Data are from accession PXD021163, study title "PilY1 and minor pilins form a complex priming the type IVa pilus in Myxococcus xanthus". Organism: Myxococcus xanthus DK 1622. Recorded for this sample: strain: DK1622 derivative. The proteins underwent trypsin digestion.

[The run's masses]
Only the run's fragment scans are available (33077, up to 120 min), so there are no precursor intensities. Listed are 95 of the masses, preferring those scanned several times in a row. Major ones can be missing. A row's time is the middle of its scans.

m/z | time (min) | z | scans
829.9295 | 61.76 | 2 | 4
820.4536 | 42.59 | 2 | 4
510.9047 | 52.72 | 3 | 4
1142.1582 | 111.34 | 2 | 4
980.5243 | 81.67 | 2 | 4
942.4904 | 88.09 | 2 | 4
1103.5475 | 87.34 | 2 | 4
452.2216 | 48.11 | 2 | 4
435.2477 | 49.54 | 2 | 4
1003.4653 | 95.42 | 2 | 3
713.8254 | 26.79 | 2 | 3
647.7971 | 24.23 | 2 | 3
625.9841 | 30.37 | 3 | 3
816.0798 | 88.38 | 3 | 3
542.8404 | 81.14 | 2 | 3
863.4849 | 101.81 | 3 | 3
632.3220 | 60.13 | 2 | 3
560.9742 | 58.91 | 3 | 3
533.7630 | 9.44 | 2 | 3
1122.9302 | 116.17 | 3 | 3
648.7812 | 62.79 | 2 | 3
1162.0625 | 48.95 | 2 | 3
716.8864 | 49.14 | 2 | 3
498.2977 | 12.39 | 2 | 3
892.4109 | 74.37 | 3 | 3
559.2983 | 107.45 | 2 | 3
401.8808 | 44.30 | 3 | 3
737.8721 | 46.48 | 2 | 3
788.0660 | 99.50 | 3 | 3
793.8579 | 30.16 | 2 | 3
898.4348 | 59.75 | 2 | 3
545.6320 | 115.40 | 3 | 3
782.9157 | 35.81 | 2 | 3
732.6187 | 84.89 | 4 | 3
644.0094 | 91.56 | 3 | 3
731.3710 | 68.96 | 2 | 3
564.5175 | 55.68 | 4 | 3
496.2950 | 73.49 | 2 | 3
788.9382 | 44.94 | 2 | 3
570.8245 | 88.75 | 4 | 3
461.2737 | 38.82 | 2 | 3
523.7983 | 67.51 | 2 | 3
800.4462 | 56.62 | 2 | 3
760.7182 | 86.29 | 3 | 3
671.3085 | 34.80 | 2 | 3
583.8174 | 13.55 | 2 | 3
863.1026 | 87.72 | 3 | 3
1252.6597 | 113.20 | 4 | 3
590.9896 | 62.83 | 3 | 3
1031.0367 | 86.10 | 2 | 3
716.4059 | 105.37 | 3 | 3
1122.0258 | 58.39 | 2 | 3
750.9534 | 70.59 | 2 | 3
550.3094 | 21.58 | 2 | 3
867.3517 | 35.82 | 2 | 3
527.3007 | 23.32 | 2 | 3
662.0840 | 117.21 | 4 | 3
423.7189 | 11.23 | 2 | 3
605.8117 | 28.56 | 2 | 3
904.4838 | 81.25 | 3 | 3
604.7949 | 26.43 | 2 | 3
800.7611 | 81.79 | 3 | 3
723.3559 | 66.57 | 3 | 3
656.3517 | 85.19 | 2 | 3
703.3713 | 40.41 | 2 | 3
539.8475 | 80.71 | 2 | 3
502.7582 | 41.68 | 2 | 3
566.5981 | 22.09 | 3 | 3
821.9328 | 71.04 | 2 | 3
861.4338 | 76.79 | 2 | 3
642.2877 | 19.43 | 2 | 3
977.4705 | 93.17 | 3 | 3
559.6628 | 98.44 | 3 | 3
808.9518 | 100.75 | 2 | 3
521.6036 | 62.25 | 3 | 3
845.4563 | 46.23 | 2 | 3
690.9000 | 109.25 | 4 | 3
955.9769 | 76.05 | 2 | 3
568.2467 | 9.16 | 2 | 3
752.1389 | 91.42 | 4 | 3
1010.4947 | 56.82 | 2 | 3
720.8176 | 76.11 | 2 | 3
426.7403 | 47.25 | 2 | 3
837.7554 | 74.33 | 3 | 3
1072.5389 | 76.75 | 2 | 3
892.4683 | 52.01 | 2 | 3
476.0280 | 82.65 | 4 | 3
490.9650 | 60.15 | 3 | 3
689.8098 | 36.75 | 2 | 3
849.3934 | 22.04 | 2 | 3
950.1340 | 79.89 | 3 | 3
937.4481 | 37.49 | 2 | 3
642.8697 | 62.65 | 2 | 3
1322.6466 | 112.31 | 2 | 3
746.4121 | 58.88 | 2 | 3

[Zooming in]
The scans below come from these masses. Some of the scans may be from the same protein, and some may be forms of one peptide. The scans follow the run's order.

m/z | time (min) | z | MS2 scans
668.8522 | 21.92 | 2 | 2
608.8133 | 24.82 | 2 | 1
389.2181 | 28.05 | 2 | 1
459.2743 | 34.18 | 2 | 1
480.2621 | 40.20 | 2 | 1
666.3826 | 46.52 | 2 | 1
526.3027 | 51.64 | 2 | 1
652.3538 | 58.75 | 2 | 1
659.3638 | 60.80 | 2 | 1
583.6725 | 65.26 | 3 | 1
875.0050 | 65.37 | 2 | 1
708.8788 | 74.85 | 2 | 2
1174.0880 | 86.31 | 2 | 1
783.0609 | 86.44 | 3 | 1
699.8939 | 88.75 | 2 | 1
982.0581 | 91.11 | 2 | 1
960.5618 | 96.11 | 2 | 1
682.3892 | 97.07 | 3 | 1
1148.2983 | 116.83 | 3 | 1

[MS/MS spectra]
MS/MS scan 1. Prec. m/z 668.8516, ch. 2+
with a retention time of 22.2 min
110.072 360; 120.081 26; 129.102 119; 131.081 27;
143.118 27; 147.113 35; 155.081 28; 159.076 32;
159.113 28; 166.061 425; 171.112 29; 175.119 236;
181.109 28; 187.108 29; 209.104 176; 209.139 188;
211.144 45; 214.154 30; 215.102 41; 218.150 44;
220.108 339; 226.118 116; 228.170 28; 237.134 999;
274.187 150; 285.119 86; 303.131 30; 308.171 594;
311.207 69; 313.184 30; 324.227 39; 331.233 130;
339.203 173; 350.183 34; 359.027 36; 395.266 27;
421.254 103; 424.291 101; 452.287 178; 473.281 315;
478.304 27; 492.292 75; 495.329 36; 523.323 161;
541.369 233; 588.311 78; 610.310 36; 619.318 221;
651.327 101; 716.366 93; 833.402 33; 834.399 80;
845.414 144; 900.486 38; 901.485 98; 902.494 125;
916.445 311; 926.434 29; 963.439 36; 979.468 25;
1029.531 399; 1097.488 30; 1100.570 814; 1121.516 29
Candidates, best first:
* VHALAEQDGGLAR: 0.99
Source protein: Serine/threonine protein kinase (MXAN_4434, Q1D418)
Identified fragments:
H immonium	110.072
internal GL-CO	143.118
internal GL	171.112
y1	175.119
internal HA-CO	181.109
internal HA	209.104
a2	209.139
b2	237.134
b3	308.171
b4	421.254
y5	473.281
b5	492.292
y6	588.311
y12-H2O^2	610.310
y12^2	619.318
y7	716.366
y8	845.414
y9	916.445
y10	1029.531
y11	1100.570

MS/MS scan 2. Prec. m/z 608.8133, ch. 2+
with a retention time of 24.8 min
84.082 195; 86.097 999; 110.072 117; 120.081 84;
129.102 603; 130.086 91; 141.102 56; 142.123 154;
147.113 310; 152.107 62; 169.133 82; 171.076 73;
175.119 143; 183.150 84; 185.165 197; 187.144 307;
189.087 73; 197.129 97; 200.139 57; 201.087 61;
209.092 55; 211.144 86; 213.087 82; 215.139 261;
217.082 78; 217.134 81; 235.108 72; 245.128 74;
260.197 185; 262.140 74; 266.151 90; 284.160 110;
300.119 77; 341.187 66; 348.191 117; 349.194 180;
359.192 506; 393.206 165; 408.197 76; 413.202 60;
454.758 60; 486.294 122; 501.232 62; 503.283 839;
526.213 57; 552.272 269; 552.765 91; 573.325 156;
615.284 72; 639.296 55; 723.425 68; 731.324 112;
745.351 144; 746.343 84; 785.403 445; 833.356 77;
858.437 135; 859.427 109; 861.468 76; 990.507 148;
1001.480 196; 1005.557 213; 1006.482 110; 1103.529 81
Candidates, best first:
* IPFKDAADPDK: 0.99
Source protein: Serine/threonine protein kinase (MXAN_4434, Q1D418)
Identified fragments:
K-NH3 immonium	84.082
L/I immonium	86.097
F immonium	120.081
y1-H2O	129.102
y1-NH3	130.086
y1	147.113
a2	183.150
b2	211.144
y2	262.140
y3	359.192
y10^2	552.272
y7	731.324
b8	858.437
y9	1006.482
y10	1103.529

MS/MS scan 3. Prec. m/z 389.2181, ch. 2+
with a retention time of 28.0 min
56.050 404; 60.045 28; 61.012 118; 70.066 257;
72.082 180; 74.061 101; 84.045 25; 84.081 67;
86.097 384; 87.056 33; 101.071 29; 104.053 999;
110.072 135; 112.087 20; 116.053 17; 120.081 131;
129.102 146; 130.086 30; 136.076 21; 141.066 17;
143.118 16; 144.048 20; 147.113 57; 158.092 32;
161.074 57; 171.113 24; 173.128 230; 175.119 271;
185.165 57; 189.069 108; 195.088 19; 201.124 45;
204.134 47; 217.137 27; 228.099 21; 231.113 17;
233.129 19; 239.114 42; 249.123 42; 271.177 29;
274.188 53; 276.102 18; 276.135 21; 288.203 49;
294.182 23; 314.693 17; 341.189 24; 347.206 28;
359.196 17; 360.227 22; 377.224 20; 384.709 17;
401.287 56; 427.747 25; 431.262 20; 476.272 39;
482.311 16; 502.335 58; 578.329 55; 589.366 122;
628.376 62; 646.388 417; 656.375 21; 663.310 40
Candidates, best first:
* MGSTLLR: 0.99
Source protein: 4-hydroxy-tetrahydrodipicolinate reductase (dapB, Q1CZV9)
Identified fragments:
S immonium	60.045
T immonium	74.061
L/I immonium	86.097
M immonium	104.053
R-NH3 immonium	112.087
y1-NH3	158.092
a2	161.074
y1	175.119
b2	189.069
y2-NH3	271.177
b3	276.102
y2	288.203
y6-H2O^2	314.693
y3	401.287
y4	502.335
y5	589.366
y6-H2O	628.376
y6	646.388

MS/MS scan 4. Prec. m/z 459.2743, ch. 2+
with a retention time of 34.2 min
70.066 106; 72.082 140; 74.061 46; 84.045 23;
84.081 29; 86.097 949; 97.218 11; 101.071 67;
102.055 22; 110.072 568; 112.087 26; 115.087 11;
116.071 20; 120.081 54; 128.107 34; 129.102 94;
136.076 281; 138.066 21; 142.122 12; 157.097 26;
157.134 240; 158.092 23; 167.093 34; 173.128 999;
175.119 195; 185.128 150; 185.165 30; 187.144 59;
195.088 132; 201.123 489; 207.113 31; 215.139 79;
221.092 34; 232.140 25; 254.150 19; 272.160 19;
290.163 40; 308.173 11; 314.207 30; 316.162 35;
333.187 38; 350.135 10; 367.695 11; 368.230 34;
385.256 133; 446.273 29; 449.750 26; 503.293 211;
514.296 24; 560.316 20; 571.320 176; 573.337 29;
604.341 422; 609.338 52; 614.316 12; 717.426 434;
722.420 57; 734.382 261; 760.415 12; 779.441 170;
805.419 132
Candidates, best first:
* TVITGITGR: 0.99
Source protein: 4-hydroxy-tetrahydrodipicolinate reductase (dapB, Q1CZV9)
Identified fragments:
V immonium	72.082
a1	74.061
L/I immonium	86.097
R-NH3 immonium	112.087
y1-NH3	158.092
a2	173.128
y1	175.119
internal IT-CO	187.144
b2	201.123
internal IT	215.139
y2	232.140
internal ITG-H2O	254.150
internal ITG	272.160
b3	314.207
y3-NH3	316.162
y3	333.187
y4	446.273
y5	503.293
y6	604.341
y7	717.426
Likely interfering peptide: LAYGEPLR/2 at m/z 459.76, with b2 185.128, y3 385.256, y4 514.296, y5 571.320, y6 734.382, y7 805.419

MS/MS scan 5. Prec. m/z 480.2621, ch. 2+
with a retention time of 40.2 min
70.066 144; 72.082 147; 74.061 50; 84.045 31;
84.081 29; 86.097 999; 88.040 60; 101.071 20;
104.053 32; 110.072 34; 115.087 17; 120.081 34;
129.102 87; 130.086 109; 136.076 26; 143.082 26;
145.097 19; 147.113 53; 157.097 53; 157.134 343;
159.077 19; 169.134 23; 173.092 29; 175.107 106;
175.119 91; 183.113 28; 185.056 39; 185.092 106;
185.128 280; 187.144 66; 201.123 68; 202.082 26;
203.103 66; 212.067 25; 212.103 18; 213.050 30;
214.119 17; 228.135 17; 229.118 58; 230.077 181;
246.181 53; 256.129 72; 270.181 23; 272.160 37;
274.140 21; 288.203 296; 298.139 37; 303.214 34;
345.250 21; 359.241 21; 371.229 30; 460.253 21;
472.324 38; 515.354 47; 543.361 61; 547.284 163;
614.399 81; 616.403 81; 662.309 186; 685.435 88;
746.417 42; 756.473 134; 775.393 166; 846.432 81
Candidates, best first:
* LALDSGDLR: 0.99
Source protein: 4-hydroxy-tetrahydrodipicolinate reductase (dapB, Q1CZV9)
Identified fragments:
L/I immonium	86.097
D immonium	88.040
a2	157.134
y1	175.119
b2	185.128
internal LD-CO	201.123
internal LD	229.118
y2	288.203
y4	460.253
y5	547.284
y6	662.309
y7	775.393
y8	846.432
Likely interfering peptide: TTAAAALALR/2 at m/z 479.78, with b2 203.103, b3 274.140, y3 359.241, y4 472.324, y5 543.361, y6 614.399, y7 685.435, y8 756.473

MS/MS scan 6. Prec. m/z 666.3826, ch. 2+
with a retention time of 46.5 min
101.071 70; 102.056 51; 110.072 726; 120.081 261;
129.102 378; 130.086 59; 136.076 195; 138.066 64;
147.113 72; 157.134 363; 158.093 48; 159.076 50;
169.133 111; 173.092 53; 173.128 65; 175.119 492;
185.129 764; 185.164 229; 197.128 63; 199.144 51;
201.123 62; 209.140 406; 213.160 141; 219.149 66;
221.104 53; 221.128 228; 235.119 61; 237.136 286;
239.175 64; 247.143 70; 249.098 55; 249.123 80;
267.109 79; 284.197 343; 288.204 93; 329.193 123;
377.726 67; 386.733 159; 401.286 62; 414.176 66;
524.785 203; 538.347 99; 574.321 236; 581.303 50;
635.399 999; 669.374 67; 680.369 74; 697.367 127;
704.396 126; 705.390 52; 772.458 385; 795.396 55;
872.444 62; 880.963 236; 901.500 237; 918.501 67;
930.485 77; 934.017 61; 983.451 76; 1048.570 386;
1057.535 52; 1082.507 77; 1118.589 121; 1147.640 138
Candidates, best first:
* ALVFEHPHILR: 0.99
Source protein: Serine/threonine protein kinase (MXAN_4434, Q1D418)
Identified fragments:
E immonium	102.056
H immonium	110.072
F immonium	120.081
a2	157.134
y1-NH3	158.093
y1	175.119
b2	185.129
internal LV-CO	185.164
internal LV	213.160
internal VF-CO	219.149
internal HP	235.119
internal VF	247.143
internal EH-H2O	249.098
internal EH	267.109
b3	284.197
y2	288.204
y6^2	386.733
y3	401.286
internal FEH	414.176
y8^2	524.785
y4	538.347
y9^2	574.321
y5	635.399
a6	669.374
b6	697.367
y6	772.458
y7	901.500
y8	1048.570
y9	1147.640

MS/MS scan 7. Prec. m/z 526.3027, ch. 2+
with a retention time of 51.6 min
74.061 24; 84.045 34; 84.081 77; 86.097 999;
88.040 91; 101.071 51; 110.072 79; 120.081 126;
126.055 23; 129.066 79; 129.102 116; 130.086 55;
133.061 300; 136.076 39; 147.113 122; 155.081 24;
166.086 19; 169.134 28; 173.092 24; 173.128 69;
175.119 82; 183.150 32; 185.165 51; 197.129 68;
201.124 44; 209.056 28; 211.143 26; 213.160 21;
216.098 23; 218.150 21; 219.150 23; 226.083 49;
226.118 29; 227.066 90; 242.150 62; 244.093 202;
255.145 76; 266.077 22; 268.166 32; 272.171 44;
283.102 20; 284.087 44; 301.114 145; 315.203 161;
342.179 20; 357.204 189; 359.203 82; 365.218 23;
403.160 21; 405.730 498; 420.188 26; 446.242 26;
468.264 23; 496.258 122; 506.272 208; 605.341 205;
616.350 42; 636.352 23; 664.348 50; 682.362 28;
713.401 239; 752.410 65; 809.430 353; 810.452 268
Candidates, best first:
* GALPPGLMPAK: 0.99
Source protein: Serine/threonine protein kinase (MXAN_4434, Q1D418)
Identified fragments:
K-NH3 immonium	84.081
L/I immonium	86.097
a2	101.071
b2	129.066
y1-H2O	129.102
y1-NH3	130.086
y1	147.113
internal PG	155.081
internal LP-CO	183.150
y2-NH3	201.124
internal LP	211.143
y2	218.150
b3	242.150
internal PGL	268.166
y3	315.203
y7^2	357.204
internal LPPG	365.218
y8^2	405.730
y4	446.242
internal PPGLM	496.258
y6	616.350
y7	713.401
y8	810.452
Likely interfering peptide: DQGFVFSPR/2 at m/z 526.76, with y1 175.119, b2 244.093, y2 272.171, b3 301.114, y3 359.203, y4 506.272, y5 605.341, y6 752.410, y7 809.430

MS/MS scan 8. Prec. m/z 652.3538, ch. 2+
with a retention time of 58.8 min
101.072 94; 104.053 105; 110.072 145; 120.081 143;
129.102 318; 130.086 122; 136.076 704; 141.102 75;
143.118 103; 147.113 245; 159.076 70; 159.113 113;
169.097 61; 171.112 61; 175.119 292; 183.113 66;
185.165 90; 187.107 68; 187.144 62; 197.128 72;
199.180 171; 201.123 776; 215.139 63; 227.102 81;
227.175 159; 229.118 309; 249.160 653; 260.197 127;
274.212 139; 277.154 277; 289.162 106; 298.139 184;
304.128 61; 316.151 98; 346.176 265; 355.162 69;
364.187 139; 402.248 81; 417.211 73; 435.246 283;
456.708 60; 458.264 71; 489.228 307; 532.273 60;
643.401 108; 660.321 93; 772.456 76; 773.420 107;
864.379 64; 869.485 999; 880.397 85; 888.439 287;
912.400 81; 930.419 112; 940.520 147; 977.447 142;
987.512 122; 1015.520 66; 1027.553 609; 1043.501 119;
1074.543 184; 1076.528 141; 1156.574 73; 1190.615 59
Candidates, best first:
* LYSAPEQLLGGR: 0.99
Source protein: Serine/threonine protein kinase (MXAN_4434, Q1D418)
Identified fragments:
Q immonium	101.072
Y immonium	136.076
internal AP-CO	141.102
internal LG-CO	143.118
internal SA	159.076
internal AP	169.097
internal LG	171.112
y1	175.119
internal LL-CO	199.180
internal PE	227.102
internal LL	227.175
a2	249.160
b2	277.154
y3	289.162
internal APE	298.139
b3-H2O	346.176
internal PEQ	355.162
b3	364.187
y4	402.248
b4-H2O	417.211
y8^2	435.246
b5	532.273
y8	869.485
y9	940.520
y10	1027.553
y11	1190.615

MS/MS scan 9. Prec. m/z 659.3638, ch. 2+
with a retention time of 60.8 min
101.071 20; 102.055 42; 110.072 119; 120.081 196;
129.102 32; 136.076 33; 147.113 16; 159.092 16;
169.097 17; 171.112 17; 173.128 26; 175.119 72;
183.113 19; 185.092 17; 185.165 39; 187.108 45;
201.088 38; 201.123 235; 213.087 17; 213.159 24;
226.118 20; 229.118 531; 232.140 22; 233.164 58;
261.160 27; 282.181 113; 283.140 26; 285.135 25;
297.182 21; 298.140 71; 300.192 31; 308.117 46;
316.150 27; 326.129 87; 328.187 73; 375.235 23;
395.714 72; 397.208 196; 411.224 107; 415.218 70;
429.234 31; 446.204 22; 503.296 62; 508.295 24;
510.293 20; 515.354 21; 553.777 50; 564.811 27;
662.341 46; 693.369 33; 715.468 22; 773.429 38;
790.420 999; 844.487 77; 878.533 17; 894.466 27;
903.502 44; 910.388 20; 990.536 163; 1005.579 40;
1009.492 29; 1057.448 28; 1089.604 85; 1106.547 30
Candidates, best first:
* VEVSIPGQYLGR: 0.99
Source protein: Serine/threonine protein kinase (MXAN_4434, Q1D418)
Identified fragments:
Q immonium	101.071
E immonium	102.055
Y immonium	136.076
internal VS-H2O	169.097
internal LG	171.112
y1	175.119
internal VS	187.108
a2	201.123
b2	229.118
y2	232.140
internal PGQ	283.140
internal EVS-H2O	298.140
a3	300.192
internal EVS	316.150
b3	328.187
y7^2	395.714
b4-H2O	397.208
b4	415.218
internal EVSI	429.234
internal PGQY	446.204
b5-H2O	510.293
y6	693.369
y7	790.420
y8	903.502
y9	990.536
y10	1089.604

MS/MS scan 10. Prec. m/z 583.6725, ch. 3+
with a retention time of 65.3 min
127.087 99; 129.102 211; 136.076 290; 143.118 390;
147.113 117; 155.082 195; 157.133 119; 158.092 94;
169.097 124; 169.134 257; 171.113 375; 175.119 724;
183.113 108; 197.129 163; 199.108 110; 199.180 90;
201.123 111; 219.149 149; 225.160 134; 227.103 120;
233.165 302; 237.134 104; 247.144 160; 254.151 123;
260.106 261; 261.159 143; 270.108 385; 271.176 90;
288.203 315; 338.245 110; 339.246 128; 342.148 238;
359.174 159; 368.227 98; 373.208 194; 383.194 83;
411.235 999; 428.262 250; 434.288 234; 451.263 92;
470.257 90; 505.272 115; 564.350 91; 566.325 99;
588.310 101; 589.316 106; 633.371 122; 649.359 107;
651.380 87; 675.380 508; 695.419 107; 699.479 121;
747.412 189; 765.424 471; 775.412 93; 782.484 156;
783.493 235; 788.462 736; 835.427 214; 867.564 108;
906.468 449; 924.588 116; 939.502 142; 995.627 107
Candidates, best first:
* HVLTLSNPVLGIQTTR: 0.99
Source protein: Serine/threonine protein kinase (MXAN_4434, Q1D418)
Identified fragments:
y1-NH3	158.092
y1	175.119
b2	237.134
b4	451.263
y4	505.272
b5	564.350
b11^2	566.325
b6-H2O	633.371
b6	651.380
y6	675.380
b7-H2O	747.412
b7	765.424
y7	788.462

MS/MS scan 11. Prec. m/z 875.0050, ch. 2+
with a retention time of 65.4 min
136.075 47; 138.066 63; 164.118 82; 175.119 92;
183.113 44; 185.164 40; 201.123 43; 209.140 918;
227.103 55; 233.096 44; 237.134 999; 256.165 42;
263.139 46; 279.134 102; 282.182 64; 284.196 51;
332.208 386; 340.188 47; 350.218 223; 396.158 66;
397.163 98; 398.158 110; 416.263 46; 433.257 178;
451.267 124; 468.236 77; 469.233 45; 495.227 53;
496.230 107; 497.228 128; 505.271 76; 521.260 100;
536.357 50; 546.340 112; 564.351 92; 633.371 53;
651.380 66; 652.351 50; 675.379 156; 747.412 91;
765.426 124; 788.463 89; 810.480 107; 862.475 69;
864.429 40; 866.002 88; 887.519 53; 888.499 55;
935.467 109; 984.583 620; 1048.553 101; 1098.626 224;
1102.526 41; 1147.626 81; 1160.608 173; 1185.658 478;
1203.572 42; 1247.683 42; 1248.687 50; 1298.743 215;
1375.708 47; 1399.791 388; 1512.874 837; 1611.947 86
Same neutral mass as scan 10, in a different charge state and at about the same time. The peaks in common include that scan's b4, b5, b6, b7, y1, y4, y6 and y7.
Candidates, best first:
* HVLTLSNPVLGIQTTR: 0.99
Source protein: Serine/threonine protein kinase (MXAN_4434, Q1D418)
Identified fragments:
y1	175.119
internal LS-H2O	183.113
internal LS	201.123
a2	209.140
b2	237.134
internal LGI	284.196
b3-H2O	332.208
b3	350.218
b4-H2O	433.257
b4	451.267
y4	505.271
a5	536.357
b5-H2O	546.340
b5	564.351
b6-H2O	633.371
b6	651.380
y6	675.379
b7-H2O	747.412
b7	765.426
y7	788.463
b8	862.475
precursor-H2O^2	866.002
y9	984.583
y10	1098.626
y11	1185.658
y12	1298.743
y13	1399.791
y14	1512.874
y15	1611.947

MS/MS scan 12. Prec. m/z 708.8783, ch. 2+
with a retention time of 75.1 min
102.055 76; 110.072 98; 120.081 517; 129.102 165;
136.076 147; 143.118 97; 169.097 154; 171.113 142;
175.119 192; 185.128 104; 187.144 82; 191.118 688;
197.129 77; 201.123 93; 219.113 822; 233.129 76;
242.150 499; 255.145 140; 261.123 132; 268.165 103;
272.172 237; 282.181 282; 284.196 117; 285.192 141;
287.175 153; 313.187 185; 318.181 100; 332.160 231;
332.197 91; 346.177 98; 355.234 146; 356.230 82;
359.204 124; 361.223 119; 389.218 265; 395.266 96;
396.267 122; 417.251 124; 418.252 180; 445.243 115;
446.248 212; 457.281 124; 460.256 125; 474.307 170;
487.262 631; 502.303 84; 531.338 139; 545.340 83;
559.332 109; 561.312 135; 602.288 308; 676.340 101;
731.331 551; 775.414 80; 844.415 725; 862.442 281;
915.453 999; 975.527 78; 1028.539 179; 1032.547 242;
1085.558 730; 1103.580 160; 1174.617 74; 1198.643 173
Candidates, best first:
* AFLGLALEDGASPR: 0.99
Source protein: Serine/threonine protein kinase (MXAN_4434, Q1D418)
Identified fragments:
E immonium	102.055
F immonium	120.081
internal LG-CO	143.118
internal LG	171.113
y1	175.119
internal LA	185.128
a2	191.118
b2	219.113
internal GLA	242.150
y2-NH3	255.145
y2	272.172
internal LGL	284.196
internal FLG	318.181
b3	332.197
internal LGLA	355.234
y3	359.204
a4	361.223
b4	389.218
a5	474.307
y5	487.262
b5	502.303
y6	602.288
y7	731.331
y8	844.415
y9	915.453
y10	1028.539
y11	1085.558
y12	1198.643

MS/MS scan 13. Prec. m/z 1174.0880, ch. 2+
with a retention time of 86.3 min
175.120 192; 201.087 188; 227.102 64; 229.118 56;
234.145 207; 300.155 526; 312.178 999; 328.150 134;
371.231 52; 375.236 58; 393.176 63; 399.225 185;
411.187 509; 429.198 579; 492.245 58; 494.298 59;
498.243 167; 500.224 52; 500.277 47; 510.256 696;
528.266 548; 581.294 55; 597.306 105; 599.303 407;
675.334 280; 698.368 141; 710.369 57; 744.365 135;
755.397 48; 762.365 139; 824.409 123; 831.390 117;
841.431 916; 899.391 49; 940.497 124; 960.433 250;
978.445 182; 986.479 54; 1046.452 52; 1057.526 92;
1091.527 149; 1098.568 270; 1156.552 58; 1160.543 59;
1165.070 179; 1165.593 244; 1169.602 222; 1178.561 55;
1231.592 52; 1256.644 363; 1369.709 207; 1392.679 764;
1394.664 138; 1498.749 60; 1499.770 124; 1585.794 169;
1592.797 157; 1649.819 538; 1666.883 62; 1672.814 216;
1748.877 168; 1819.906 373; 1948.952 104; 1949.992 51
Candidates, best first:
* EAVVEAVGSLPTHAEFSEFLSK: 0.90
Source protein: Serine/threonine protein kinase (MXAN_4434, Q1D418)
Identified fragments:
b2	201.087
internal VE	229.118
y2	234.145
b3	300.155
a4	371.231
b4	399.225
y4	494.298
b5-H2O	510.256
b5	528.266
b6-H2O	581.294
b6	599.303
b7	698.368
y6	710.369
b8	755.397
b9-H2O	824.409
y8	986.479
y9	1057.526
precursor-NH3^2	1165.593
y12	1392.679
y14	1592.797
y15	1649.819
y16	1748.877
y17	1819.906
y18	1948.952

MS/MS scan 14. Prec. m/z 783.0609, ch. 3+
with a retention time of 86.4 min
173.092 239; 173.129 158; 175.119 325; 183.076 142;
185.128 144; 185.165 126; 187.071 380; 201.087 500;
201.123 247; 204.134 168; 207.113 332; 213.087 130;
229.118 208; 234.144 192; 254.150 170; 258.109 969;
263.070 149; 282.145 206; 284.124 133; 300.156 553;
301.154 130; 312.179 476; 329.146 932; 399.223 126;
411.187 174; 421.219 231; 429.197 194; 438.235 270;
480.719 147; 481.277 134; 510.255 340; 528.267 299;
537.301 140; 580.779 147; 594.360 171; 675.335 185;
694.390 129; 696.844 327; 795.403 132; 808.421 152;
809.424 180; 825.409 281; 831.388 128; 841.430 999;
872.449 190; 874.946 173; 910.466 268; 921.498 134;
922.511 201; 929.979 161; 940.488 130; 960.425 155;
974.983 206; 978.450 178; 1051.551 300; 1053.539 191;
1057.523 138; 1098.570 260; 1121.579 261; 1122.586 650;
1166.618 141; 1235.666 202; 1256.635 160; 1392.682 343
The same neutral mass as scan 13, at another charge and at about the same time. Recurring here: scan 13's b2, b3, b4, b5, y2, y9 and y12.
Candidates, best first:
* EAVVEAVGSLPTHAEFSEFLSK: 0.90
Source protein: Serine/threonine protein kinase (MXAN_4434, Q1D418)
Identified fragments:
a2	173.092
b2-H2O	183.076
b2	201.087
y2	234.144
b3-H2O	282.145
b3	300.156
b4	399.223
b5-H2O	510.255
b5	528.267
y12^2	696.844
y15^2	825.409
y16^2	874.946
y17^2	910.466
y18^2	974.983
y9	1057.523
y12	1392.682
Likely interfering peptide: DAAAIAEIDGVVSFGK/2 at m/z 781.90, with b2 187.071, y2 204.134, b3 258.109, b4 329.146, y4 438.235, y5 537.301, y8 808.421, y9 921.498, y11 1121.579

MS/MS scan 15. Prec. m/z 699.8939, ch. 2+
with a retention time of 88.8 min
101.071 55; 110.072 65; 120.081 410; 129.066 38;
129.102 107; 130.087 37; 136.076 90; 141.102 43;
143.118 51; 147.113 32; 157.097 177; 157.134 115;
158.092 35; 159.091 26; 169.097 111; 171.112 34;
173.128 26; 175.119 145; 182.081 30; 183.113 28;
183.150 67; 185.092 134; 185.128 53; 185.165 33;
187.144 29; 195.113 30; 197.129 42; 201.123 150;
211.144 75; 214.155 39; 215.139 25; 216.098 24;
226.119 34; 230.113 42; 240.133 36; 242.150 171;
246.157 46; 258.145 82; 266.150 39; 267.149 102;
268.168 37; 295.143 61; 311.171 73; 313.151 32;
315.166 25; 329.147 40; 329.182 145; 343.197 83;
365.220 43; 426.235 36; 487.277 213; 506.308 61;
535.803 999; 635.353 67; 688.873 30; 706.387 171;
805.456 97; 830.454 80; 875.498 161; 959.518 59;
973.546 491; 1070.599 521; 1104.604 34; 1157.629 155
Candidates, best first:
* AGISPPAVAEFLAR: 0.99
Source protein: Serine/threonine protein kinase (MXAN_4434, Q1D418)
Identified fragments:
a2	101.071
F immonium	120.081
b2	129.066
internal PA-CO	141.102
internal GI-CO	143.118
internal SP-CO	157.097
internal LA-CO	157.134
y1-NH3	158.092
internal PA	169.097
internal GI	171.112
internal IS-CO	173.128
y1	175.119
internal IS-H2O	183.113
internal SP	185.092
internal LA	185.128
internal PP	195.113
internal IS	201.123
a3	214.155
internal GIS-H2O	240.133
b3	242.150
y2	246.157
internal GIS	258.145
internal PPA	266.150
b4-H2O	311.171
b4	329.182
internal PPAV	365.220
b5	426.235
y9^2	487.277
y4	506.308
y10^2	535.803
y5	635.353
y6	706.387
y7	805.456
y9	973.546
y10	1070.599
y11	1157.629

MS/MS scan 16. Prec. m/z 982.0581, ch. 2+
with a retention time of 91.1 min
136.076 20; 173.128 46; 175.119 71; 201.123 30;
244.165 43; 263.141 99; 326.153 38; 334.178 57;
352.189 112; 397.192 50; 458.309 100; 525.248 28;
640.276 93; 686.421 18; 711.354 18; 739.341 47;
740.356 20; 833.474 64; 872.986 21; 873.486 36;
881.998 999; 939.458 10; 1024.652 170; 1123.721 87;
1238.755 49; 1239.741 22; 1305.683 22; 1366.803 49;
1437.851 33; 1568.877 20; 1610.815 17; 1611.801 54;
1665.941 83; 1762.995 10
Candidates, best first:
* SLPPMAQDVPLKLDAVLR: 0.99
Source protein: Serine/threonine protein kinase (MXAN_4434, Q1D418)
Identified fragments:
a2	173.128
y1	175.119
b2	201.123
internal PPM	326.153
internal PPMA	397.192
y4	458.309
internal PPMAQ	525.248
internal PPMAQD	640.276
y6	686.421
y15^2	833.474
y16-H2O^2	872.986
y16-NH3^2	873.486
y16^2	881.998
b9	939.458
y9	1024.652
y10	1123.721
y11	1238.755
y12	1366.803
y13	1437.851
y14	1568.877
y15	1665.941
y16	1762.995

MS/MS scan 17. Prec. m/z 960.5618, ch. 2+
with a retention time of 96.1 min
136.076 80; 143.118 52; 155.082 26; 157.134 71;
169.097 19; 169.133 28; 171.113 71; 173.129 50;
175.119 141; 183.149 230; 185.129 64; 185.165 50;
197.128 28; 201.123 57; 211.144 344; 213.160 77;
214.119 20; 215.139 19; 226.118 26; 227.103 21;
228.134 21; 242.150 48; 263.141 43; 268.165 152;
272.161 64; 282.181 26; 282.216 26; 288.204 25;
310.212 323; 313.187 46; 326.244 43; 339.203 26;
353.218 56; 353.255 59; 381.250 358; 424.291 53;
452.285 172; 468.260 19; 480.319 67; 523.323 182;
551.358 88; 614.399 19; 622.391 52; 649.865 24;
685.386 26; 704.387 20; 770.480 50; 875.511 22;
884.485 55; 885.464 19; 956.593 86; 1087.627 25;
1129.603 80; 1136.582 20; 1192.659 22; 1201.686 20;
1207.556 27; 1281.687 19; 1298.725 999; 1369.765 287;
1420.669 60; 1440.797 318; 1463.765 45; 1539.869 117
Candidates, best first:
* AVPIVAAPNMSVGVNLVIR: 0.99
Source protein: 4-hydroxy-tetrahydrodipicolinate reductase (dapB, Q1CZV9)
Identified fragments:
a2	143.118
internal AP	169.097
internal VP-CO	169.133
b2	171.113
y1	175.119
internal PI-CO	183.149
internal IV-CO	185.165
internal VP	197.128
internal PI	211.144
internal IV	213.160
internal VN	214.119
internal NL	228.134
internal VAA	242.150
b3	268.165
y2	288.204
internal VPI	310.212
internal LVI	326.244
internal VAAP	339.203
a4	353.255
b4	381.250
internal PIVAA	452.285
b5	480.319
b6	551.358
y5	614.399
b7	622.391
y12^2	649.865
y13^2	685.386
y7	770.480
y17^2	875.511
y9	956.593
y10	1087.627
y11	1201.686
y12-NH3	1281.687
y12	1298.725
y13	1369.765
y14	1440.797
y15	1539.869

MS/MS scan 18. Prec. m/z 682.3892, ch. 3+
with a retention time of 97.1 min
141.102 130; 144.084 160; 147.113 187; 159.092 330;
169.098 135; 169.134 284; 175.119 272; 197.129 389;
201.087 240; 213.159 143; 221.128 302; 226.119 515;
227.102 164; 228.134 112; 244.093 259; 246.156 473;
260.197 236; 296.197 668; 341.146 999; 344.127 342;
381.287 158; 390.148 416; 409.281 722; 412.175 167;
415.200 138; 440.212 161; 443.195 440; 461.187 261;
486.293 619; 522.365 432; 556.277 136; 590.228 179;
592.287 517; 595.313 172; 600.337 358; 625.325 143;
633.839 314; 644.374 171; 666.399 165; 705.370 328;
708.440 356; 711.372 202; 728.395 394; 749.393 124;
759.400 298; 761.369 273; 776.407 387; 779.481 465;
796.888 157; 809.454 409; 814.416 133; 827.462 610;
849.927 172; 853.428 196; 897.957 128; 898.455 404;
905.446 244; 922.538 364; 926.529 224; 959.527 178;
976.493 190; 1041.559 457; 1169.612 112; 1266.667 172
Candidates, best first:
* PVVLIWAPQDVVQNPELK: 0.99
Source protein: Serine/threonine protein kinase (MXAN_4434, Q1D418)
Identified fragments:
internal AP-CO	141.102
y1	147.113
W immonium	159.092
internal AP	169.098
a2	169.134
b2	197.129
internal VL	213.159
internal PQ	226.119
internal PE	227.102
internal VQ	228.134
internal QD	244.093
y2	260.197
b3	296.197
internal PQD	341.146
a4	381.287
b4	409.281
internal PQDV	440.212
y4	486.293
b5	522.365
y5	600.337
y11-NH3^2	625.325
y11^2	633.839
b6	708.440
y6-NH3	711.372
y6	728.395
b7	779.481
y7-H2O	809.454
y7	827.462
y8	926.529
y9	1041.559
y10	1169.612
y11	1266.667

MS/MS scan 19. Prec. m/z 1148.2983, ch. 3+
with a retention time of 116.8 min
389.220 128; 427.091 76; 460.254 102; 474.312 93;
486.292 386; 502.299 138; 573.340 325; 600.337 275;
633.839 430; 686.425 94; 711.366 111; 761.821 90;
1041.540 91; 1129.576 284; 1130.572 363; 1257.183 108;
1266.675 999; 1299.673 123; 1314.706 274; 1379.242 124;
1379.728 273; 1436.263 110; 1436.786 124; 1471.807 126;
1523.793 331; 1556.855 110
Against scan 18, this peptide measures about 1397.73 Da heavier. The peaks in common include scan 18's y4, y5, y9, y11 and y11^2.
Candidates, best first:
* AFLGLALEDGASPRPVVLIWAPQDVVQNPELK: 0.90
Source protein: Serine/threonine protein kinase (MXAN_4434, Q1D418)
Identified fragments:
b4	389.220
y4	486.292
b5	502.299
b6	573.340
y5	600.337
y11^2	633.839
b7	686.425
y6-NH3	711.366
y9	1041.540
y23^2	1257.183
y11	1266.675
y24^2	1314.706
y25^2	1379.242
y13	1523.793

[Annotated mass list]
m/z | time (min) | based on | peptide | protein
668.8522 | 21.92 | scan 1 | VHALAEQDGGLAR | Serine/threonine protein kinase (Q1D418)
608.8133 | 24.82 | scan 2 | IPFKDAADPDK | Serine/threonine protein kinase (Q1D418)
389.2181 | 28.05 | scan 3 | MGSTLLR | dapB
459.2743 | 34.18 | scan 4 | TVITGITGR | dapB
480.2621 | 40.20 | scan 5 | LALDSGDLR | dapB
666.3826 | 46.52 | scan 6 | ALVFEHPHILR | Serine/threonine protein kinase (Q1D418)
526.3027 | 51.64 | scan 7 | GALPPGLMPAK | Serine/threonine protein kinase (Q1D418)
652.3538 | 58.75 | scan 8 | LYSAPEQLLGGR | Serine/threonine protein kinase (Q1D418)
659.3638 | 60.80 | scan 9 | VEVSIPGQYLGR | Serine/threonine protein kinase (Q1D418)
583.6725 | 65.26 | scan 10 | HVLTLSNPVLGIQTTR | Serine/threonine protein kinase (Q1D418)
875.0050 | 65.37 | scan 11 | HVLTLSNPVLGIQTTR | Serine/threonine protein kinase (Q1D418)
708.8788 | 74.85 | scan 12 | AFLGLALEDGASPR | Serine/threonine protein kinase (Q1D418)
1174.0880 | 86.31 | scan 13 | EAVVEAVGSLPTHAEFSEFLSK | Serine/threonine protein kinase (Q1D418)
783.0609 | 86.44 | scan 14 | EAVVEAVGSLPTHAEFSEFLSK | Serine/threonine protein kinase (Q1D418)
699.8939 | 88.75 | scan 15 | AGISPPAVAEFLAR | Serine/threonine protein kinase (Q1D418)
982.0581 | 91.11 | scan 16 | SLPPMAQDVPLKLDAVLR | Serine/threonine protein kinase (Q1D418)
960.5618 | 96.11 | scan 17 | AVPIVAAPNMSVGVNLVIR | dapB
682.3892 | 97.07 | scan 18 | PVVLIWAPQDVVQNPELK | Serine/threonine protein kinase (Q1D418)
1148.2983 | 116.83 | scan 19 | AFLGLALEDGASPRPVVLIWAPQDVVQNPELK | Serine/threonine protein kinase (Q1D418)

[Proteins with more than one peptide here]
- Scans 1, 2, 6, 7, 8, 9, 10, 11, 12, 13, 14, 15, 16, 18 and 19: 13 peptides of Serine/threonine protein kinase (MXAN_4434, Q1D418). These scans cover residues 20-51, 61-84, 177-188, 212-222, 228-245, 264-285, 312-336, 598-609 and 621-636 of its 724 residues.
- Scans 3, 4, 5 and 17: 4 peptides of 4-hydroxy-tetrahydrodipicolinate reductase (dapB, Q1CZV9). These scans cover residues 4-28 and 118-136 of its 271 residues.